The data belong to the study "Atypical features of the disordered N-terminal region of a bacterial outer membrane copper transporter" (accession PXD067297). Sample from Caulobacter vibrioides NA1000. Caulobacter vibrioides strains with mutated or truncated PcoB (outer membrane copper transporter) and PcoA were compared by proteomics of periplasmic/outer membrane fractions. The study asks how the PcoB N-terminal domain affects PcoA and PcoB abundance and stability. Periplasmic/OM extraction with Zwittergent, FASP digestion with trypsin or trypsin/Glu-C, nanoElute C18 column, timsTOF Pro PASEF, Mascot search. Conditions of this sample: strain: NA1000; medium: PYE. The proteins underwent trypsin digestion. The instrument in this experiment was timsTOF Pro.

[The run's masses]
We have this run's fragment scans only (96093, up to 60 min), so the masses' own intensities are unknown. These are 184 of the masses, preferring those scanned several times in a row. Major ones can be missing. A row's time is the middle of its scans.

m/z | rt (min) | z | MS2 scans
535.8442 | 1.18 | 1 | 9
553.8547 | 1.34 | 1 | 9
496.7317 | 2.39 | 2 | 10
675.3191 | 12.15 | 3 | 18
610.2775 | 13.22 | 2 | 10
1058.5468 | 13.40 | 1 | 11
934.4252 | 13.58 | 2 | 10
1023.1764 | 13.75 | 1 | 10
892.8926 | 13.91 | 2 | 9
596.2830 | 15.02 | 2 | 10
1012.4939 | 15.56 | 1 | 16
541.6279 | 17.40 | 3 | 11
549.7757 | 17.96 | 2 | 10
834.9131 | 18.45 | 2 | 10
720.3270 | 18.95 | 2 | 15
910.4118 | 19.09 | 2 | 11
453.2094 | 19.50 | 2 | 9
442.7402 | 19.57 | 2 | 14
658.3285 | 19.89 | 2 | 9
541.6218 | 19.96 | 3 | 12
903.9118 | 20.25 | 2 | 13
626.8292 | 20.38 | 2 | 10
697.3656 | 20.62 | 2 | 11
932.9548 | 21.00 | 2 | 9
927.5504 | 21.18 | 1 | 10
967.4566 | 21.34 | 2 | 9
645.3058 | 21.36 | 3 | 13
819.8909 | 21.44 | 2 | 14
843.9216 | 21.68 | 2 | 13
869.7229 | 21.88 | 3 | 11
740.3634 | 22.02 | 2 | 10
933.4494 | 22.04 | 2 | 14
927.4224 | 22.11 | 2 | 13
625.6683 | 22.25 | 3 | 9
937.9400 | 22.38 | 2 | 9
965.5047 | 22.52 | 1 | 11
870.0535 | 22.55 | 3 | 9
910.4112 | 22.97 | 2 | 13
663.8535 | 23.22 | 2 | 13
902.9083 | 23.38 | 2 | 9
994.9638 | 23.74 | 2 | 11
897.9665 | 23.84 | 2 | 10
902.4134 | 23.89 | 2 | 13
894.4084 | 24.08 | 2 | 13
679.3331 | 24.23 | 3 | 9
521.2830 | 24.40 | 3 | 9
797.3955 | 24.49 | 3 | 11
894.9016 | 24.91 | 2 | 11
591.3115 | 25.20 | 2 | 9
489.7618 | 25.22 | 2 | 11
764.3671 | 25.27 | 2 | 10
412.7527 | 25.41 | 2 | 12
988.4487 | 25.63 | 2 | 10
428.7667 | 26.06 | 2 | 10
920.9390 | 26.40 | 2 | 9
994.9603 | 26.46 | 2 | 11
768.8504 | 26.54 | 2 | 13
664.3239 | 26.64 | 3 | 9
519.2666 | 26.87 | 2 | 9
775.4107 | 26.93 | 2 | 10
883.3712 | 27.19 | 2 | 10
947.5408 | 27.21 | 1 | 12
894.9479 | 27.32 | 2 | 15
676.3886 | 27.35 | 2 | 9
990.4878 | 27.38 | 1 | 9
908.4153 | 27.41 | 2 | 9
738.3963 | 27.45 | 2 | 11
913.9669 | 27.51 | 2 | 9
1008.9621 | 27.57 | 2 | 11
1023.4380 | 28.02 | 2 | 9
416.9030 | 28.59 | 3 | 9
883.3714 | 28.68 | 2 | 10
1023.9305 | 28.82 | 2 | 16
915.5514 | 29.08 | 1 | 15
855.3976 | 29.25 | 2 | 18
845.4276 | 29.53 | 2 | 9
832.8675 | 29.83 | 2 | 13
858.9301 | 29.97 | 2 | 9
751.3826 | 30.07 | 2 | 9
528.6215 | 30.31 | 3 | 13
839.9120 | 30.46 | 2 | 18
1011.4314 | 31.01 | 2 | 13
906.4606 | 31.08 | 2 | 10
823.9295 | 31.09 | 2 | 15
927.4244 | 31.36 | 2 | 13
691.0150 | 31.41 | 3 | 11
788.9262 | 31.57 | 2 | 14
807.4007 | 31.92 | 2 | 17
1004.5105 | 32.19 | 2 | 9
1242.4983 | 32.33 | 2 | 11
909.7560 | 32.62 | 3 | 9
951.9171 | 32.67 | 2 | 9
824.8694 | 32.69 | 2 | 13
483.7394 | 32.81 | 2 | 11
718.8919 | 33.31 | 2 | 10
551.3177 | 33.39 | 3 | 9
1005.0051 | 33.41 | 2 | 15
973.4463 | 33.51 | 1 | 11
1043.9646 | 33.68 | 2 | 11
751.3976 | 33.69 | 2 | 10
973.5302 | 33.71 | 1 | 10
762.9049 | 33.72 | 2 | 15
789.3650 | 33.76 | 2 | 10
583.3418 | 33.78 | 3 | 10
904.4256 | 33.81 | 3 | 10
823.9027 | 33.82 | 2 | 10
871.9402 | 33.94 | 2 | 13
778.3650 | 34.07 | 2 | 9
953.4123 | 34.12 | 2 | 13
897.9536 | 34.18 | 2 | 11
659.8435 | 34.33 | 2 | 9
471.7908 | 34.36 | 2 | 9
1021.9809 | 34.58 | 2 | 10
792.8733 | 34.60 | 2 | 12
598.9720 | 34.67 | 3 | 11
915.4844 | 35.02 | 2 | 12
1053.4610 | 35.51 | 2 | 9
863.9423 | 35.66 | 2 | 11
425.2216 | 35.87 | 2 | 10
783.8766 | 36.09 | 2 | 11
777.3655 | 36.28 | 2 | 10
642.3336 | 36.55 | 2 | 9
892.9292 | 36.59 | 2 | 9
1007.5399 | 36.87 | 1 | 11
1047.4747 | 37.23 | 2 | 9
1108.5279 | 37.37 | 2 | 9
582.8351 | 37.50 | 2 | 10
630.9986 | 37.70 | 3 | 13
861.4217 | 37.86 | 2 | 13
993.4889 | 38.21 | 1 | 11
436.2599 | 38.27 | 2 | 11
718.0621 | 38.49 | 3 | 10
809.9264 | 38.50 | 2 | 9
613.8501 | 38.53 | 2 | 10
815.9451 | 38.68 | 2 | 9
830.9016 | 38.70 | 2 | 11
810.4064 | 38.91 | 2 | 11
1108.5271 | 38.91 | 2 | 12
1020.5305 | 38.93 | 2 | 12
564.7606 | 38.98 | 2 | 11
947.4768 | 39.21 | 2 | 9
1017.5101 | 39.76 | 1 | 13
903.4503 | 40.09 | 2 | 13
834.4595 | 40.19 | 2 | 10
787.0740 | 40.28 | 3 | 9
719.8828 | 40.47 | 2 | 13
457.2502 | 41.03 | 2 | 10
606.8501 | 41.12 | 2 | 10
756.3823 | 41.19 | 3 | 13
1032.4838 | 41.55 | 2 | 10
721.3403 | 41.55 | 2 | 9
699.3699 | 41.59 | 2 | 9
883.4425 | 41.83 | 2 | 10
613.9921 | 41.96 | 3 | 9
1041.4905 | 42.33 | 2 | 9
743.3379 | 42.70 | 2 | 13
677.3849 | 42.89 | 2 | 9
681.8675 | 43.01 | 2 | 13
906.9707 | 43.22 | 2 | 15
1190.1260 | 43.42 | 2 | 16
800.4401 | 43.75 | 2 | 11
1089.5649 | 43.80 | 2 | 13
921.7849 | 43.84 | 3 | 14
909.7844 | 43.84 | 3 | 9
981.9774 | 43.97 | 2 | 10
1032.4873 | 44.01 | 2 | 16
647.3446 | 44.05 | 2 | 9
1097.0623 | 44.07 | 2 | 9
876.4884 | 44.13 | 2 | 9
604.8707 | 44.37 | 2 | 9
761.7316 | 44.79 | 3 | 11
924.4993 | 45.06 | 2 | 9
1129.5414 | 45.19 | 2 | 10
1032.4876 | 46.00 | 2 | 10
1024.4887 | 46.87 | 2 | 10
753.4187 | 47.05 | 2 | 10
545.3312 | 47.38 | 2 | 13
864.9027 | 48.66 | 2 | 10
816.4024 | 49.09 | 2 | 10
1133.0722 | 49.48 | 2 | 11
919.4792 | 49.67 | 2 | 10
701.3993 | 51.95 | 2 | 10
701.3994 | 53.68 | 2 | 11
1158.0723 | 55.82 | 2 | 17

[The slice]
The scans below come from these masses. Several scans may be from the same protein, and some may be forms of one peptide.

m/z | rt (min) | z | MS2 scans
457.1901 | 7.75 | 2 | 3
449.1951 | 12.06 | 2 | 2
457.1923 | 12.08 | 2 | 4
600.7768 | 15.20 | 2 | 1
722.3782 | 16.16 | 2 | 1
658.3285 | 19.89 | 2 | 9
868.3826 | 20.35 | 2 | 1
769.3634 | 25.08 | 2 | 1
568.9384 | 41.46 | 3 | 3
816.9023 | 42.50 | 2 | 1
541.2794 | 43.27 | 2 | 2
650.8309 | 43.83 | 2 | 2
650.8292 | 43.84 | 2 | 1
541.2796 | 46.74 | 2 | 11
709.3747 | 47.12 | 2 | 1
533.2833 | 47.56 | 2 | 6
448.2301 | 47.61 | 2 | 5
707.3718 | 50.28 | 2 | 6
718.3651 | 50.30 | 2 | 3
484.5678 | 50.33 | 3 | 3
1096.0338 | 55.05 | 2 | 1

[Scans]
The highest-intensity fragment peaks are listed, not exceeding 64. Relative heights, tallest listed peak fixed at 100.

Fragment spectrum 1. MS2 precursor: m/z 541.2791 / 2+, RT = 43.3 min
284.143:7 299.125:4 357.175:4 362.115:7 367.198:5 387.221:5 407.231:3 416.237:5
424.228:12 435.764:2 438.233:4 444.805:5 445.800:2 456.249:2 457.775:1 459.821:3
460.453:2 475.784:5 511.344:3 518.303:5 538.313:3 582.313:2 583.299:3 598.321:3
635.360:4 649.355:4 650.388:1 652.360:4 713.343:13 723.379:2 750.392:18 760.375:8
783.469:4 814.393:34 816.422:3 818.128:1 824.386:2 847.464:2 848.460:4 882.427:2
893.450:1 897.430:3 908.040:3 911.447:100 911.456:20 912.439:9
Rank 1: GIPTMM[Oxidation]LFR
Estimated confidence: fairly high
From: Thioredoxin (CCNA_03653, A0A0H3CDN9)
Peak labels: y5++ 357.175; y4 582.313; y5 713.343; y6-CH4SO 750.392; b7 760.375; y6 814.393; y7-H2O 893.450; y7 911.447

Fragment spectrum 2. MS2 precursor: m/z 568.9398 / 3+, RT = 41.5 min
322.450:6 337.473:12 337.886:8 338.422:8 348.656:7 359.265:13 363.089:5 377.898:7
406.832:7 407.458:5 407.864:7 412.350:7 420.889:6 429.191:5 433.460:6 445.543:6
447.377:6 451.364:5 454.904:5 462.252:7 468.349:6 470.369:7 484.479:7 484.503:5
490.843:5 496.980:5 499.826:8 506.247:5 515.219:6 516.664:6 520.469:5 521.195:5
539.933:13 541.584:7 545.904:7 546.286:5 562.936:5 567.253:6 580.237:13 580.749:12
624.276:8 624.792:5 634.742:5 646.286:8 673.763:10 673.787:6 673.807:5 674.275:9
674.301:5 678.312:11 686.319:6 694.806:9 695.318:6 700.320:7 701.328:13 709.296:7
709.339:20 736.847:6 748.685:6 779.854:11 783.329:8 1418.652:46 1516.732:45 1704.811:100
Rank 1: STVAVTDATFEADVLK plus a calcium ion in place of two protons (+37.947 Da), site not determined
Estimated confidence: low
From: Thioredoxin (CCNA_03653, A0A0H3CDN9), if the peptide is right
Peak labels: y3 359.265; y14+++ 506.247; y15+++ 539.933; precursor-H2O+++ 562.936; y11++ 624.276; y12++ 673.807; y13-H2O++ 700.320; y13++ 709.339; b8 783.329; y14 1516.732; precursor 1704.811

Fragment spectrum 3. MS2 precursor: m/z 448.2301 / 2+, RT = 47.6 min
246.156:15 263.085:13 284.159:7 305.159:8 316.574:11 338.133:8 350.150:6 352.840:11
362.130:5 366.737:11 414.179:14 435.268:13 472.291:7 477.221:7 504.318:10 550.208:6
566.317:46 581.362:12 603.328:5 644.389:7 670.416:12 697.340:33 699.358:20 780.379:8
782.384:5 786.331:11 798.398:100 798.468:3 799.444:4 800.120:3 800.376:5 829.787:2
Rank 1: PTMMLFR
Estimated confidence: high
From: Thioredoxin (CCNA_03653, A0A0H3CDN9)
Peak labels: y2-NH3 305.159; y3 435.268; int(TMML) 477.221; y4 566.317; y5 697.340; y6-H2O 780.379; y6 798.398

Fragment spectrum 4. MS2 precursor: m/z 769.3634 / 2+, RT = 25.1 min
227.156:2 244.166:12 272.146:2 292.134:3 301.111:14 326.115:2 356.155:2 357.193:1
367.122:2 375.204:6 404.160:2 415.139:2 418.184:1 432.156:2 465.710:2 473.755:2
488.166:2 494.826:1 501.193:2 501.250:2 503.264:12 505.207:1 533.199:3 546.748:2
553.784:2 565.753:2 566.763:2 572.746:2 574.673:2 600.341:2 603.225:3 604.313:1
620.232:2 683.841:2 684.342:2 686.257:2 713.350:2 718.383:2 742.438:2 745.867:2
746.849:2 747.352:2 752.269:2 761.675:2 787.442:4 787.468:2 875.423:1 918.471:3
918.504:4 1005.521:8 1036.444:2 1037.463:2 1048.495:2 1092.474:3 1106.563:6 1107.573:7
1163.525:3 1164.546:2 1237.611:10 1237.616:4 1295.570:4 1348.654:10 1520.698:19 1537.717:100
Rank 1: DGQMTSMK[Carbamidomethyl]VGAMPK
Estimated confidence: medium
From: Thioredoxin (CCNA_03653, A0A0H3CDN9), if the peptide is right
Peak labels: y2 244.166; b3 301.111; y3-H2O 357.193; y3 375.204; a4 404.160; b4 432.156; y5 503.264; a5 505.207; b5 533.199; b10++ 546.748; y10++ 553.784; b6 620.232; y7 787.442; y8 918.504; y9 1005.521; b10 1092.474; y10 1106.563; y10 isotope 1107.573; b11 1163.525; y11 1237.611; y12-NH3 1348.654; precursor 1537.717

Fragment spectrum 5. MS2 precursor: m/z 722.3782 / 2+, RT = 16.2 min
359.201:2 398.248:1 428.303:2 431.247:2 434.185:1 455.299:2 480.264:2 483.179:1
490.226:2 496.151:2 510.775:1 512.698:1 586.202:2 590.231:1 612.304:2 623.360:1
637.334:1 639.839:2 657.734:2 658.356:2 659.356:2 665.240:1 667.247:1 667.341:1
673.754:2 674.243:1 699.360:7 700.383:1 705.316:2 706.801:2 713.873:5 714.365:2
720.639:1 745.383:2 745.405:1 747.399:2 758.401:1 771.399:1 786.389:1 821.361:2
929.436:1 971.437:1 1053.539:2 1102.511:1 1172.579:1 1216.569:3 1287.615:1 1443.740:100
Rank 1: KVNIEDSPTTPSR
Estimated confidence: medium
From: Thioredoxin (CCNA_03653, A0A0H3CDN9), if the peptide is right
Peak labels: y3 359.201; b4 455.299; y6 658.356; b6 699.360; precursor-NH3++ 713.873; y7 745.383; a7 758.401; b7 786.389; y9-H2O 971.437; y10 1102.511; y11 1216.569; precursor 1443.740

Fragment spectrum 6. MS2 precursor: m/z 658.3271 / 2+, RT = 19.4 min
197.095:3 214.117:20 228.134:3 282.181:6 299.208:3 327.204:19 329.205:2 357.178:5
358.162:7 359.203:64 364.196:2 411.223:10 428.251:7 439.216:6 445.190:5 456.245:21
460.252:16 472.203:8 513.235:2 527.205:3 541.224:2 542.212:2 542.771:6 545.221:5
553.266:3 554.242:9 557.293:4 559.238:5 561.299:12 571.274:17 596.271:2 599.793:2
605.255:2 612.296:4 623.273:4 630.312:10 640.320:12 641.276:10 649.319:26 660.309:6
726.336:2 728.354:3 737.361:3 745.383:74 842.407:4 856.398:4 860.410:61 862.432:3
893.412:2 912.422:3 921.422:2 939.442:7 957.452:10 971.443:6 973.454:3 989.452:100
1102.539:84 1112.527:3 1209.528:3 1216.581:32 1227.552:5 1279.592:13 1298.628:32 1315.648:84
Rank 1: VNIEDSPTTPSR
Estimated confidence: high
From: Thioredoxin (CCNA_03653, A0A0H3CDN9)
Peak labels: b2 214.117; int(NI) 228.134; a3 299.208; b3 327.204; int(NIE) 357.178; int(IED) 358.162; y3 359.203; a4 428.251; b4-NH3 439.216; int(IEDS) 445.190; b4 456.245; y4 460.252; int(NIED) 472.203; y10-H2O++ 542.771; b5-H2O 553.266; b5-NH3 554.242; y5 561.299; b5 571.274; y11-H2O++ 599.793; b6-NH3 641.276; precursor-H2O++ 649.319; y7-NH3 728.354; y7 745.383; y8-H2O 842.407; b8 856.398; y8 860.410; b9-H2O 939.442; b9 957.452; y9-H2O 971.443; y9 989.452; y10 1102.539; y11 1216.581; precursor 1315.648

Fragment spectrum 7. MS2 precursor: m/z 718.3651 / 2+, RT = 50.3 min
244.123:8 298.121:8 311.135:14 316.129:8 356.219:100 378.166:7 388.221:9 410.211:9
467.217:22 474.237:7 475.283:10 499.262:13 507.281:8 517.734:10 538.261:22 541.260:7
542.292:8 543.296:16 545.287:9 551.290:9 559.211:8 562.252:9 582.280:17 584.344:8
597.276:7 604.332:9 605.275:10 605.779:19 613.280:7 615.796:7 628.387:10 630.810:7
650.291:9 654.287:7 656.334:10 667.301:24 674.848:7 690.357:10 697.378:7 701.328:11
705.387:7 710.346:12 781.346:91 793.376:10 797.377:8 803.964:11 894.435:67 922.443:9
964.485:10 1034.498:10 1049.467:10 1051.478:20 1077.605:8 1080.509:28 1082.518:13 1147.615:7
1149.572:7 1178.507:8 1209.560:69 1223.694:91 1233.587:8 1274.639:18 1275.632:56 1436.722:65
Rank 1: unassigned

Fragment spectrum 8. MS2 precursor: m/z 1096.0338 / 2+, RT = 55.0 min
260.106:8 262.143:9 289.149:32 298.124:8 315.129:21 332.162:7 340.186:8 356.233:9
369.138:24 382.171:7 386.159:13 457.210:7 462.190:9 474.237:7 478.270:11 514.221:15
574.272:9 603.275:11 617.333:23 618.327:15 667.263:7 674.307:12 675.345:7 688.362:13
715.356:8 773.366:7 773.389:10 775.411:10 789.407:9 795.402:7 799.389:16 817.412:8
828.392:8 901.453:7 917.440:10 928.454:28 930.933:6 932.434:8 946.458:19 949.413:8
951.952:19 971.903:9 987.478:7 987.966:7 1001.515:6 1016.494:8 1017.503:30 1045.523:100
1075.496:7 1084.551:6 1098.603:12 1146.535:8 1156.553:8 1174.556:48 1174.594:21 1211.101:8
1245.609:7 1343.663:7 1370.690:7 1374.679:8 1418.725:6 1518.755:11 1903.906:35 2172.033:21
Rank 1: LLFDGAAEEVEPFVADQAAQA
Estimated confidence: high
From: HipB-family transcriptional regulator (CCNA_02157, A0A0H3C9Z6)
Peak labels: y3 289.149; int(ADQ) 315.129; b3-H2O 356.233; y6 603.275; b6 617.333; y7 674.307; b7 688.362; y8 773.389; b8-H2O 799.389; b8 817.412; b9-H2O 928.454; b9 946.458; y10 1017.503; b10 1045.523; y11 1146.535; b11-H2O 1156.553; b11 1174.556; y12 1245.609; y13 1374.679

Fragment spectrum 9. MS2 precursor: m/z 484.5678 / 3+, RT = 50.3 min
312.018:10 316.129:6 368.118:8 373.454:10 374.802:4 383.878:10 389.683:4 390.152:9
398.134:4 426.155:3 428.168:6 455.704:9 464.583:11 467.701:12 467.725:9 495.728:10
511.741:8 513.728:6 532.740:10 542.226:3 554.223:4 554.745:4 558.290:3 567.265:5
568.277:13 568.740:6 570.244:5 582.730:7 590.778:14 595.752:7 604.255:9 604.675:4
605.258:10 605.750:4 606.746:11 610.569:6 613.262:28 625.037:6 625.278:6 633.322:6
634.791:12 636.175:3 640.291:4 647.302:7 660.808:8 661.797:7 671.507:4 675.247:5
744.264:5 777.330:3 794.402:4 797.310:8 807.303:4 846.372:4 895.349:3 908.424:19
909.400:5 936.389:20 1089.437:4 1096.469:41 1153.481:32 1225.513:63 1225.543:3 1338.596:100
Rank 1: unidentified

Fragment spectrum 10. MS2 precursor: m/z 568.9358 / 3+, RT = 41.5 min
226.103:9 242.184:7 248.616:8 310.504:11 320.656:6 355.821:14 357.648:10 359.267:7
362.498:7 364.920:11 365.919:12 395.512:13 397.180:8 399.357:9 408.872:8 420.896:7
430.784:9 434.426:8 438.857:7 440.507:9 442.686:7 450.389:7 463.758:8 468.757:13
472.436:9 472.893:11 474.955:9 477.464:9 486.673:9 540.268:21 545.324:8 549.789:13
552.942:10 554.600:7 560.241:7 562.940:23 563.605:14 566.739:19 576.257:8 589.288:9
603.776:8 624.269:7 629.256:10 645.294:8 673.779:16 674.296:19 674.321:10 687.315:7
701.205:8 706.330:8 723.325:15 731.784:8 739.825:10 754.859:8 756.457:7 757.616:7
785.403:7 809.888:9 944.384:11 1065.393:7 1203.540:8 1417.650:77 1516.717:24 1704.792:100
Rank 1: STVAVTDATFEADVLK and a calcium ion in place of two protons (+37.947 Da), position not fixed by the fragments
Estimated confidence: very low
From: Thioredoxin (CCNA_03653, A0A0H3CDN9), if the peptide is right
Peak labels: y2-H2O 242.184; y3 359.267; y5 545.324; precursor-H2O+++ 562.940; y11++ 624.269; y13 1417.650; y14 1516.717; precursor 1704.792

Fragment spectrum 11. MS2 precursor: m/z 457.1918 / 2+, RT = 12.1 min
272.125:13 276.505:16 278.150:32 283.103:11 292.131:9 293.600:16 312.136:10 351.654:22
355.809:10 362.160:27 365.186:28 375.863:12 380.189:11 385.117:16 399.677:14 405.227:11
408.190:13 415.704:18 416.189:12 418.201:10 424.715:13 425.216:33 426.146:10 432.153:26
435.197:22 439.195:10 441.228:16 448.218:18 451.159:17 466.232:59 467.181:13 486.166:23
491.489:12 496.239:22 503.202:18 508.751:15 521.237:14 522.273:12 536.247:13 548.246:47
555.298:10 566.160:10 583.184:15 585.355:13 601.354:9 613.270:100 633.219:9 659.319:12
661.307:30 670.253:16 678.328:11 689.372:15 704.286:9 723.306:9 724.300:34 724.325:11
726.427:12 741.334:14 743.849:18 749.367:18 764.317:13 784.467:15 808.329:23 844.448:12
Rank 1: DGQM[Oxidation]TSMK
Estimated confidence: high
From: Thioredoxin (CCNA_03653, A0A0H3CDN9)
Peak labels: y2 278.150; b3-H2O 283.103; y6-H2O++ 362.160; y3 365.186; y7++ 399.677; y4-H2O 448.218; y4 466.232; y5 613.270; y6-NH3 724.300; y6 741.334

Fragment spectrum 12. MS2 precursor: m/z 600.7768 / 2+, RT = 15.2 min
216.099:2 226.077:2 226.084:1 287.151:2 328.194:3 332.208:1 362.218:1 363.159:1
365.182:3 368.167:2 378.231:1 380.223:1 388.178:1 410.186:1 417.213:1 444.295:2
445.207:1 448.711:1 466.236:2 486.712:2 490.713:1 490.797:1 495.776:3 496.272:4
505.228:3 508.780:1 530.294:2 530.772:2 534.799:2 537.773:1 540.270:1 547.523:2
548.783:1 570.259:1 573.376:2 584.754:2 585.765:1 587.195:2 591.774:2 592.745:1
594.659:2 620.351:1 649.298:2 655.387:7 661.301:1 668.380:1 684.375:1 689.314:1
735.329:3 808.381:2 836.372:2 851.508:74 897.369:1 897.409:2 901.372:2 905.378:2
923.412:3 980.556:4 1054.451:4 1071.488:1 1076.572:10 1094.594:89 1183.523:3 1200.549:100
Rank 1: FRDGQMTSMK
Estimated confidence: medium
From: Thioredoxin (CCNA_03653, A0A0H3CDN9), if the peptide is right
Peak labels: b2-NH3 287.151; y3 365.182; b6++ 368.167; y4 466.236; precursor-H2O++ 591.774; b6 735.329; a7 808.381; b7 836.372; y8 897.369; b8 923.412; b9 1054.451; precursor 1200.549

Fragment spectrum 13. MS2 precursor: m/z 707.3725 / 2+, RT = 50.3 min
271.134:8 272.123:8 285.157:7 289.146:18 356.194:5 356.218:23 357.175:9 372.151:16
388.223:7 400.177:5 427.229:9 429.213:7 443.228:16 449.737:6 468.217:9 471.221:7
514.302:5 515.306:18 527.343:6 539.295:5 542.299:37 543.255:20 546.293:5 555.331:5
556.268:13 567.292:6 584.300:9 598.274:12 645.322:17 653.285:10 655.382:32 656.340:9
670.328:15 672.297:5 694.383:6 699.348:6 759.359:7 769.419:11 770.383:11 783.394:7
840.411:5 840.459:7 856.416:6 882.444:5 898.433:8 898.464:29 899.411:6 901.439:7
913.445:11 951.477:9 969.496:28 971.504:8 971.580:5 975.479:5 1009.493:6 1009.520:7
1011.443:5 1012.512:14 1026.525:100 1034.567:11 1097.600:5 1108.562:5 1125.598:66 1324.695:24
Rank 1: ILEWLNEAGVQAA
Estimated confidence: high
From: Thioredoxin (CCNA_03653, A0A0H3CDN9)
Peak labels: y3-NH3 272.123; int(GVQ) 285.157; y3 289.146; int(AGVQ) 356.194; b3 356.218; int(LNE) 357.175; int(NEAG) 372.151; y4 388.223; int(LEW) 429.213; a4 514.302; b4 542.299; int(EWLN) 543.255; y7 645.322; b5 655.382; y8 759.359; b6 769.419; b7 898.464; b8-H2O 951.477; b8 969.496; b9-NH3 1009.493; b9 1026.525; a10 1097.600; b10-NH3 1108.562; b10 1125.598; b12 1324.695

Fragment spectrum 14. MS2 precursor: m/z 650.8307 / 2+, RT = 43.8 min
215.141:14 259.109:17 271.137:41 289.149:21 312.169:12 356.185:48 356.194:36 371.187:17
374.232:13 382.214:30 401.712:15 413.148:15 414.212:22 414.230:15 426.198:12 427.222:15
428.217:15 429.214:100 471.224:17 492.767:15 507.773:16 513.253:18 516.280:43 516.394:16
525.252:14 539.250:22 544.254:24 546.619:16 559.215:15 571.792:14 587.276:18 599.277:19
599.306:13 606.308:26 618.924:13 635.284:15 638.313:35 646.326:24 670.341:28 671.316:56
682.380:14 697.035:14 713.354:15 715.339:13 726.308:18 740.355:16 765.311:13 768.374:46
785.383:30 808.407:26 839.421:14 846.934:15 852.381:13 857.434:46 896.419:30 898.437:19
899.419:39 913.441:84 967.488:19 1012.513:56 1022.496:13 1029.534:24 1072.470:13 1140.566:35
Compared with scan 13, this peptide measures about 113.08 Da lighter. Shared peaks include scan 13's y3. Shifted by that mass: scan 13's b4 to 429.214 (b3 here), b7 to 785.383 (b6 here), b9 to 913.441 (b8 here), b10 to 1012.513 (b9 here).
Rank 1: LEWLNEAGVQAA
Estimated confidence: medium
From: Thioredoxin (CCNA_03653, A0A0H3CDN9), if the peptide is right
Peak labels: a2 215.141; y3 289.149; int(AGVQ) 356.194; y4-NH3 371.187; int(WLN) 414.212; y5-NH3 428.217; b3 429.214; y6 516.280; b6 785.383; b8-NH3 896.419; b8 913.441; b9 1012.513; b10 1140.566

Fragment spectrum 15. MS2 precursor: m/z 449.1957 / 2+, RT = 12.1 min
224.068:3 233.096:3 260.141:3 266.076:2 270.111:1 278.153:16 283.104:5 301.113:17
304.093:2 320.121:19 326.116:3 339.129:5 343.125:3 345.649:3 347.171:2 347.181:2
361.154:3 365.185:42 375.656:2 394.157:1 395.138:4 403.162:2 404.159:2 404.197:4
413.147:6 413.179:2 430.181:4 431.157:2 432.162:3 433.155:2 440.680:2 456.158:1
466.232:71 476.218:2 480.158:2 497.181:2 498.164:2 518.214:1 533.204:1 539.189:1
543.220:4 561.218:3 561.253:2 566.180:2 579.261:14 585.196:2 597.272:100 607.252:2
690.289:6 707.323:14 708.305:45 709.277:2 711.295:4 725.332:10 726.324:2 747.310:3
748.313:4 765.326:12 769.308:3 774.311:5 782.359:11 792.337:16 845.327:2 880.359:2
Relative to scan 11, this peptide measures about 15.99 Da lighter. Shared peaks include scan 11's y2, y3 and y4. Shifted by that mass: scan 11's y5 to 597.272, y6 to 725.332.
Rank 1: DGQMTSMK
Estimated confidence: high
From: Thioredoxin (CCNA_03653, A0A0H3CDN9)
Peak labels: int(MT) 233.096; y2-H2O 260.141; y2 278.153; b3-H2O 283.104; b3 301.113; y3-H2O 347.171; int(QMT) 361.154; y3 365.185; a4 404.159; b4 432.162; precursor-NH3++ 440.680; y4 466.232; b5 533.204; y5-H2O 579.261; y5 597.272; y6-H2O 707.323; y6-NH3 708.305; y6 725.332; y7-NH3 765.326; y7 782.359

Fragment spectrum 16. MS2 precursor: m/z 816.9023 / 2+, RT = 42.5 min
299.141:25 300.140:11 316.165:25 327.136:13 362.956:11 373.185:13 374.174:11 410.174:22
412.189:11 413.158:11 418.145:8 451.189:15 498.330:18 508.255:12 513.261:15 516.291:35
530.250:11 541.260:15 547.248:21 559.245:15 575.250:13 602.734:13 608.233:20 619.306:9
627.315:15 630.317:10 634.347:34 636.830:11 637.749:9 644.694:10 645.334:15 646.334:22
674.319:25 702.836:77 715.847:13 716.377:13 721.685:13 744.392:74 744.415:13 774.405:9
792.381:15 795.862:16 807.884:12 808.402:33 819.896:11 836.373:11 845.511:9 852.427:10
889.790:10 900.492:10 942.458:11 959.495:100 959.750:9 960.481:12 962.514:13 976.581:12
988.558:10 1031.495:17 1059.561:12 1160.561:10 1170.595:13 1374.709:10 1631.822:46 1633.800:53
Rank 1: YYTFVSQVENGLGR
Estimated confidence: fairly high
From: HipB-family transcriptional regulator (CCNA_02157, A0A0H3C9Z6)
Peak labels: a2 299.141; b2 327.136; b3-H2O 410.174; int(YTF) 412.189; y5 516.291; b4 575.250; y6-H2O 627.315; y6 645.334; b5 674.319; y7 744.392; precursor-NH3++ 808.402; y9-NH3 942.458; y9 959.495

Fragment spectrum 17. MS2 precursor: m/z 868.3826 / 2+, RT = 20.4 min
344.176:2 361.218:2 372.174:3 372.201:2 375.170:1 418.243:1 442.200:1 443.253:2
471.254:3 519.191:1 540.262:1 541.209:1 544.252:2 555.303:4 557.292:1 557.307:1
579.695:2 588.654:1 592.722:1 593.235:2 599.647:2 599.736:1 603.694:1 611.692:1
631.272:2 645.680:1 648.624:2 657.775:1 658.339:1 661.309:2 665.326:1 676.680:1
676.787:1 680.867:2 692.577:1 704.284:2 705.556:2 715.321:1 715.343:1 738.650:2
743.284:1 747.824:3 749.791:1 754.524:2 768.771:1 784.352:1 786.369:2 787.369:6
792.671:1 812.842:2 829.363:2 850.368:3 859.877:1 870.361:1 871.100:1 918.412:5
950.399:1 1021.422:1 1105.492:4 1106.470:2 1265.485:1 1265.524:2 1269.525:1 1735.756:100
Rank 1: LEEVC[Carbamidomethyl]STMAC[Carbamidomethyl]HGSVR
Estimated confidence: fairly high
From: DNA mismatch repair protein MutL (mutL, B8H173)
Peak labels: a3 344.176; y3 361.218; b3 372.174; y4 418.243; a4 443.253; b4 471.254; y10-H2O++ 544.252; y5 555.303; b5 631.272; y6 715.321; y7 786.369; precursor-NH3++ 859.877; b8 950.399; b9 1021.422; y10 1105.492; y11 1265.524; precursor 1735.756

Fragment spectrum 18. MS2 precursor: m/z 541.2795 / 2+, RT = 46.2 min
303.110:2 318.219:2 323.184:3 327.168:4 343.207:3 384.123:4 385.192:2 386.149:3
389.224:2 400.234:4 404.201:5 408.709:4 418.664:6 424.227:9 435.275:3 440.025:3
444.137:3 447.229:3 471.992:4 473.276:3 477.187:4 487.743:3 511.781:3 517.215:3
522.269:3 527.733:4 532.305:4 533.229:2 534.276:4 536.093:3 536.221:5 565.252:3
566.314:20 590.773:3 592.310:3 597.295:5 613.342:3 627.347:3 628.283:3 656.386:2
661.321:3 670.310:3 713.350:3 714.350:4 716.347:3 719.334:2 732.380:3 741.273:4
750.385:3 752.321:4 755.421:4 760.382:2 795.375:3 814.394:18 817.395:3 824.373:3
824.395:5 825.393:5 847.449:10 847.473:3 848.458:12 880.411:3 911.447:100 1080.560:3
The same precursor as scan 1, but 3 min later. A modification may sit on another residue here, which would move the fragments between the two sites. Shared peaks include that scan's b7, y5, y6 and y7.
Rank 1: GIPTM[Oxidation]MLFR
Estimated confidence: high
From: Thioredoxin (CCNA_03653, A0A0H3CDN9)
Peak labels: y3 435.275; y7-H2O++ 447.229; int(PTM[Oxidation]M) 477.187; y4 566.314; y5 713.350; a7 732.380; b7 760.382; y6 814.394; y7-CH4SO 847.449; y7 911.447

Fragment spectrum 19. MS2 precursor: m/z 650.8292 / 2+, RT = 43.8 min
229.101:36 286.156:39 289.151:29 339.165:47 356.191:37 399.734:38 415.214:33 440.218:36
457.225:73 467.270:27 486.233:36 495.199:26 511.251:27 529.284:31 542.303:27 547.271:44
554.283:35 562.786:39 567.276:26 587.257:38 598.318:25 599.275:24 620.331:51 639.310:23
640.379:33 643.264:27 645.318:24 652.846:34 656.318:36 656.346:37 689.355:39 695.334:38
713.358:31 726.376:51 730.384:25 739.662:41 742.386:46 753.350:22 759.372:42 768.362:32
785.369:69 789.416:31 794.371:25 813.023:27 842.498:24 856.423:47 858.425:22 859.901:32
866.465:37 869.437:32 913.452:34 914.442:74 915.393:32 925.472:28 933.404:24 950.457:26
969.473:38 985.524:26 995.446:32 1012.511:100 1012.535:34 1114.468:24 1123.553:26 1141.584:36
Compared with scan 13, the neutral mass is about 113.09 Da lighter. Shared peaks include that scan's y3, y7 and y8. Shifted by that mass: scan 13's b5 to 542.303 (b4 here), b6 to 656.346 (b5 here), b7 to 785.369 (b6 here), b8 to 856.423 (b7 here), b9 to 913.452 (b8 here).
Rank 1: LEWLNEAGVQAA
Estimated confidence: high
From: Thioredoxin (CCNA_03653, A0A0H3CDN9)
Peak labels: y3 289.151; int(AGVQ) 356.191; b4 542.303; b5-NH3 639.310; y7 645.318; b5 656.346; y8 759.372; b6-NH3 768.362; b6 785.369; b7 856.423; b8 913.452; b9 1012.511; b10-NH3 1123.553

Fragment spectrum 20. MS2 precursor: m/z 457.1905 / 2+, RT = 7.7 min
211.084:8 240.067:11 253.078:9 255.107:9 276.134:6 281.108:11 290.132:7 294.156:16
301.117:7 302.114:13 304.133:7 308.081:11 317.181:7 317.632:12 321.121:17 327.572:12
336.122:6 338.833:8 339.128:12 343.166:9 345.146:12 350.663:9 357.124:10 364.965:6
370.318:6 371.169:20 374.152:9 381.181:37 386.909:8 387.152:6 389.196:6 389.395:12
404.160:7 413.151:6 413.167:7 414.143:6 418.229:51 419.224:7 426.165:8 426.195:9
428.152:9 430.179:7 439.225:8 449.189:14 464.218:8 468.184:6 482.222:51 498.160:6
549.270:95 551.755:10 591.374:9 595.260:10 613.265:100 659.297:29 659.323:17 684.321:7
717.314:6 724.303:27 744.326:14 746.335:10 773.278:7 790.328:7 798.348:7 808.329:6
Relative to scan 15, the neutral mass is about 15.99 Da heavier. Recurring here: that scan's b3. Shifted by that mass: that scan's y3 to 381.181, y4 to 482.222, y5 to 613.265, y7 to 798.348.
Rank 1: DGQMTSM[Oxidation]K
Estimated confidence: high
From: Thioredoxin (CCNA_03653, A0A0H3CDN9)
Peak labels: b3 301.117; y3-CH4SO 317.181; int(TSM[Oxidation]) 336.122; y6++ 371.169; y3 381.181; b4-H2O 414.143; y4-CH4SO 418.229; y4-H2O 464.218; y4 482.222; y5-CH4SO 549.270; y5-H2O 595.260; y5 613.265; y6-NH3 724.303; y7 798.348

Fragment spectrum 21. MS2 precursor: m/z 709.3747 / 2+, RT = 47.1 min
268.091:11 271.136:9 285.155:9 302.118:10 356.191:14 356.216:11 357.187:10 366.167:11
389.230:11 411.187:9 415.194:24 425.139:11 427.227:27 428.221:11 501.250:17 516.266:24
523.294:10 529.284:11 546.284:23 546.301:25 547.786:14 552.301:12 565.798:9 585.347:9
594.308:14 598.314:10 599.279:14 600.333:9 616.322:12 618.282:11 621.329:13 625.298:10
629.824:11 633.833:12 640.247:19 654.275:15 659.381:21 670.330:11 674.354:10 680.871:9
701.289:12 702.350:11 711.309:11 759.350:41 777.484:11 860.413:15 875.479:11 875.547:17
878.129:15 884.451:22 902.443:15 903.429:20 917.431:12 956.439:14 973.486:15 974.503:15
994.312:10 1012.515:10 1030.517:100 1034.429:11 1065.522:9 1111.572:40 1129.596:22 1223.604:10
Relative to scan 13, this peptide measures about 4.00 Da heavier. Shared peaks include scan 13's b3 and y8. Moved by the same mass: scan 13's b5 to 659.381, b8 to 973.486, b9 to 1030.517, b10 to 1129.596.
Rank 1: ILEW[Trp->Kynurenin]LNEAGVQAA
Estimated confidence: fairly high
From: Thioredoxin (CCNA_03653, A0A0H3CDN9)
Peak labels: y3-H2O 271.136; int(GVQ) 285.155; int(AGVQ) 356.191; b3 356.216; y5-NH3 428.221; y6 516.266; b4 546.284; b5 659.381; y8 759.350; b7-H2O 884.451; b7 902.443; b8 973.486; b9-H2O 1012.515; b9 1030.517; b10-H2O 1111.572; b10 1129.596

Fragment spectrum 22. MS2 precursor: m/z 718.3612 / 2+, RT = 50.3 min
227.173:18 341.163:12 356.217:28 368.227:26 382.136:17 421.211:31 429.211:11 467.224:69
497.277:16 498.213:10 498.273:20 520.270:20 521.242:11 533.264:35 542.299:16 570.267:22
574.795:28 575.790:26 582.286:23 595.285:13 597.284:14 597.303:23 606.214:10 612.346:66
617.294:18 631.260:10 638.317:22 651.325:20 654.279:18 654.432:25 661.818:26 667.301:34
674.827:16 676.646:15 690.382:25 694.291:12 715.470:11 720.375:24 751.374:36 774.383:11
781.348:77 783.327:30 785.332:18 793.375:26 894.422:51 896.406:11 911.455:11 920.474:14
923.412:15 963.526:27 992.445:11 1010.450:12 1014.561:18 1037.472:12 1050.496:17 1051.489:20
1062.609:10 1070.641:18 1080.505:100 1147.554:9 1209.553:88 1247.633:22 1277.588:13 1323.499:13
Relative to scan 13, this peptide measures about 21.98 Da heavier. The peaks in common include scan 13's b3 and b4. Shifted by that mass: that scan's b10 to 1147.554, y7 to 667.301, y8 to 781.348.
Rank 1: ILEWLNEAGVQAA + a sodium ion in place of a proton (+21.982 Da) (site open)
Estimated confidence: fairly high
From: Thioredoxin (CCNA_03653, A0A0H3CDN9)
Peak labels: b2 227.173; b3 356.217; int(LEW) 429.211; b4 542.299; y7 667.301; y8 781.348; y9 894.422; y10 1080.505; b10 1147.554; y11 1209.553

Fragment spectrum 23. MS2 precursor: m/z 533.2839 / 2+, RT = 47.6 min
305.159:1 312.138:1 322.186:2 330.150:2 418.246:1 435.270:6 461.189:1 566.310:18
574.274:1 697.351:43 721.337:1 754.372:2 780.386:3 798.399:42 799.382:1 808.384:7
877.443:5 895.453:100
Against scan 1, the neutral mass is about 15.99 Da lighter. Shifted by that mass: scan 1's y4 to 566.310, y5 to 697.351, y6 to 798.399, y7 to 895.453.
Rank 1: GIPTMMLFR
Estimated confidence: high
From: Thioredoxin (CCNA_03653, A0A0H3CDN9)
Peak labels: y2-NH3 305.159; int(PTM-H2O) 312.138; y2 322.186; int(PTM) 330.150; y3-NH3 418.246; y3 435.270; int(PTMM) 461.189; y4 566.310; int(PTMML) 574.274; y5 697.351; int(PTMMLF) 721.337; y6-H2O 780.386; y6 798.399; y7-H2O 877.443; y7 895.453

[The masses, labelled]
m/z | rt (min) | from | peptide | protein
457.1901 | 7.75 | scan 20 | DGQMTSM[Oxidation]K | Thioredoxin (A0A0H3CDN9)
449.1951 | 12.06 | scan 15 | DGQMTSMK | Thioredoxin (A0A0H3CDN9)
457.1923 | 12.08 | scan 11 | DGQM[Oxidation]TSMK | Thioredoxin (A0A0H3CDN9)
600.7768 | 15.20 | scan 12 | FRDGQMTSMK (uncertain) | Thioredoxin (A0A0H3CDN9), if the peptide is right
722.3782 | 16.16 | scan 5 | KVNIEDSPTTPSR (uncertain) | Thioredoxin (A0A0H3CDN9), if the peptide is right
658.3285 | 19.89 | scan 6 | VNIEDSPTTPSR | Thioredoxin (A0A0H3CDN9)
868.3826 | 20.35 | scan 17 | LEEVC[Carbamidomethyl]STMAC[Carbamidomethyl]HGSVR | mutL
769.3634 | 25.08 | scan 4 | DGQMTSMK[Carbamidomethyl]VGAMPK (uncertain) | Thioredoxin (A0A0H3CDN9), if the peptide is right
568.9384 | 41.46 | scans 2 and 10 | STVAVTDATFEADVLK with a calcium ion in place of two protons (+37.947 Da) (unlocalised) (only a guess) | Thioredoxin (A0A0H3CDN9), if the peptide is right
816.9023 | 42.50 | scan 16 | YYTFVSQVENGLGR | HipB-family transcriptional regulator (A0A0H3C9Z6)
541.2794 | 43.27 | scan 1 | GIPTMM[Oxidation]LFR | Thioredoxin (A0A0H3CDN9)
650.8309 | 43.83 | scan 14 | LEWLNEAGVQAA (uncertain) | Thioredoxin (A0A0H3CDN9), if the peptide is right
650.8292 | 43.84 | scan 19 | LEWLNEAGVQAA | Thioredoxin (A0A0H3CDN9)
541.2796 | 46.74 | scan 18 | GIPTM[Oxidation]MLFR | Thioredoxin (A0A0H3CDN9)
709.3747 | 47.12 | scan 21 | ILEW[Trp->Kynurenin]LNEAGVQAA | Thioredoxin (A0A0H3CDN9)
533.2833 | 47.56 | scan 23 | GIPTMMLFR | Thioredoxin (A0A0H3CDN9)
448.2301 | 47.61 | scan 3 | PTMMLFR | Thioredoxin (A0A0H3CDN9)
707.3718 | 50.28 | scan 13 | ILEWLNEAGVQAA | Thioredoxin (A0A0H3CDN9)
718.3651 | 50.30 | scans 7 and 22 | ILEWLNEAGVQAA plus a sodium ion in place of a proton (+21.982 Da), site not determined | Thioredoxin (A0A0H3CDN9)
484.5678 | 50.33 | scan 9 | unknown | -
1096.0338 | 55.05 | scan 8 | LLFDGAAEEVEPFVADQAAQA | HipB-family transcriptional regulator (A0A0H3C9Z6)

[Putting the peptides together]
- Scans 1, 3, 6, 11, 13, 15, 18, 19, 20, 21, 22 and 23: 6 peptides of Thioredoxin (CCNA_03653, A0A0H3CDN9). These scans cover residues 57-68, 73-89 and 98-110 of its 110 residues. Scans 2, 4, 5, 10, 12 and 14 may belong here too.
- Scans 8 and 16: 2 peptides of HipB-family transcriptional regulator (CCNA_02157, A0A0H3C9Z6). These scans cover residues 47-60 and 95-115 of its 115 residues.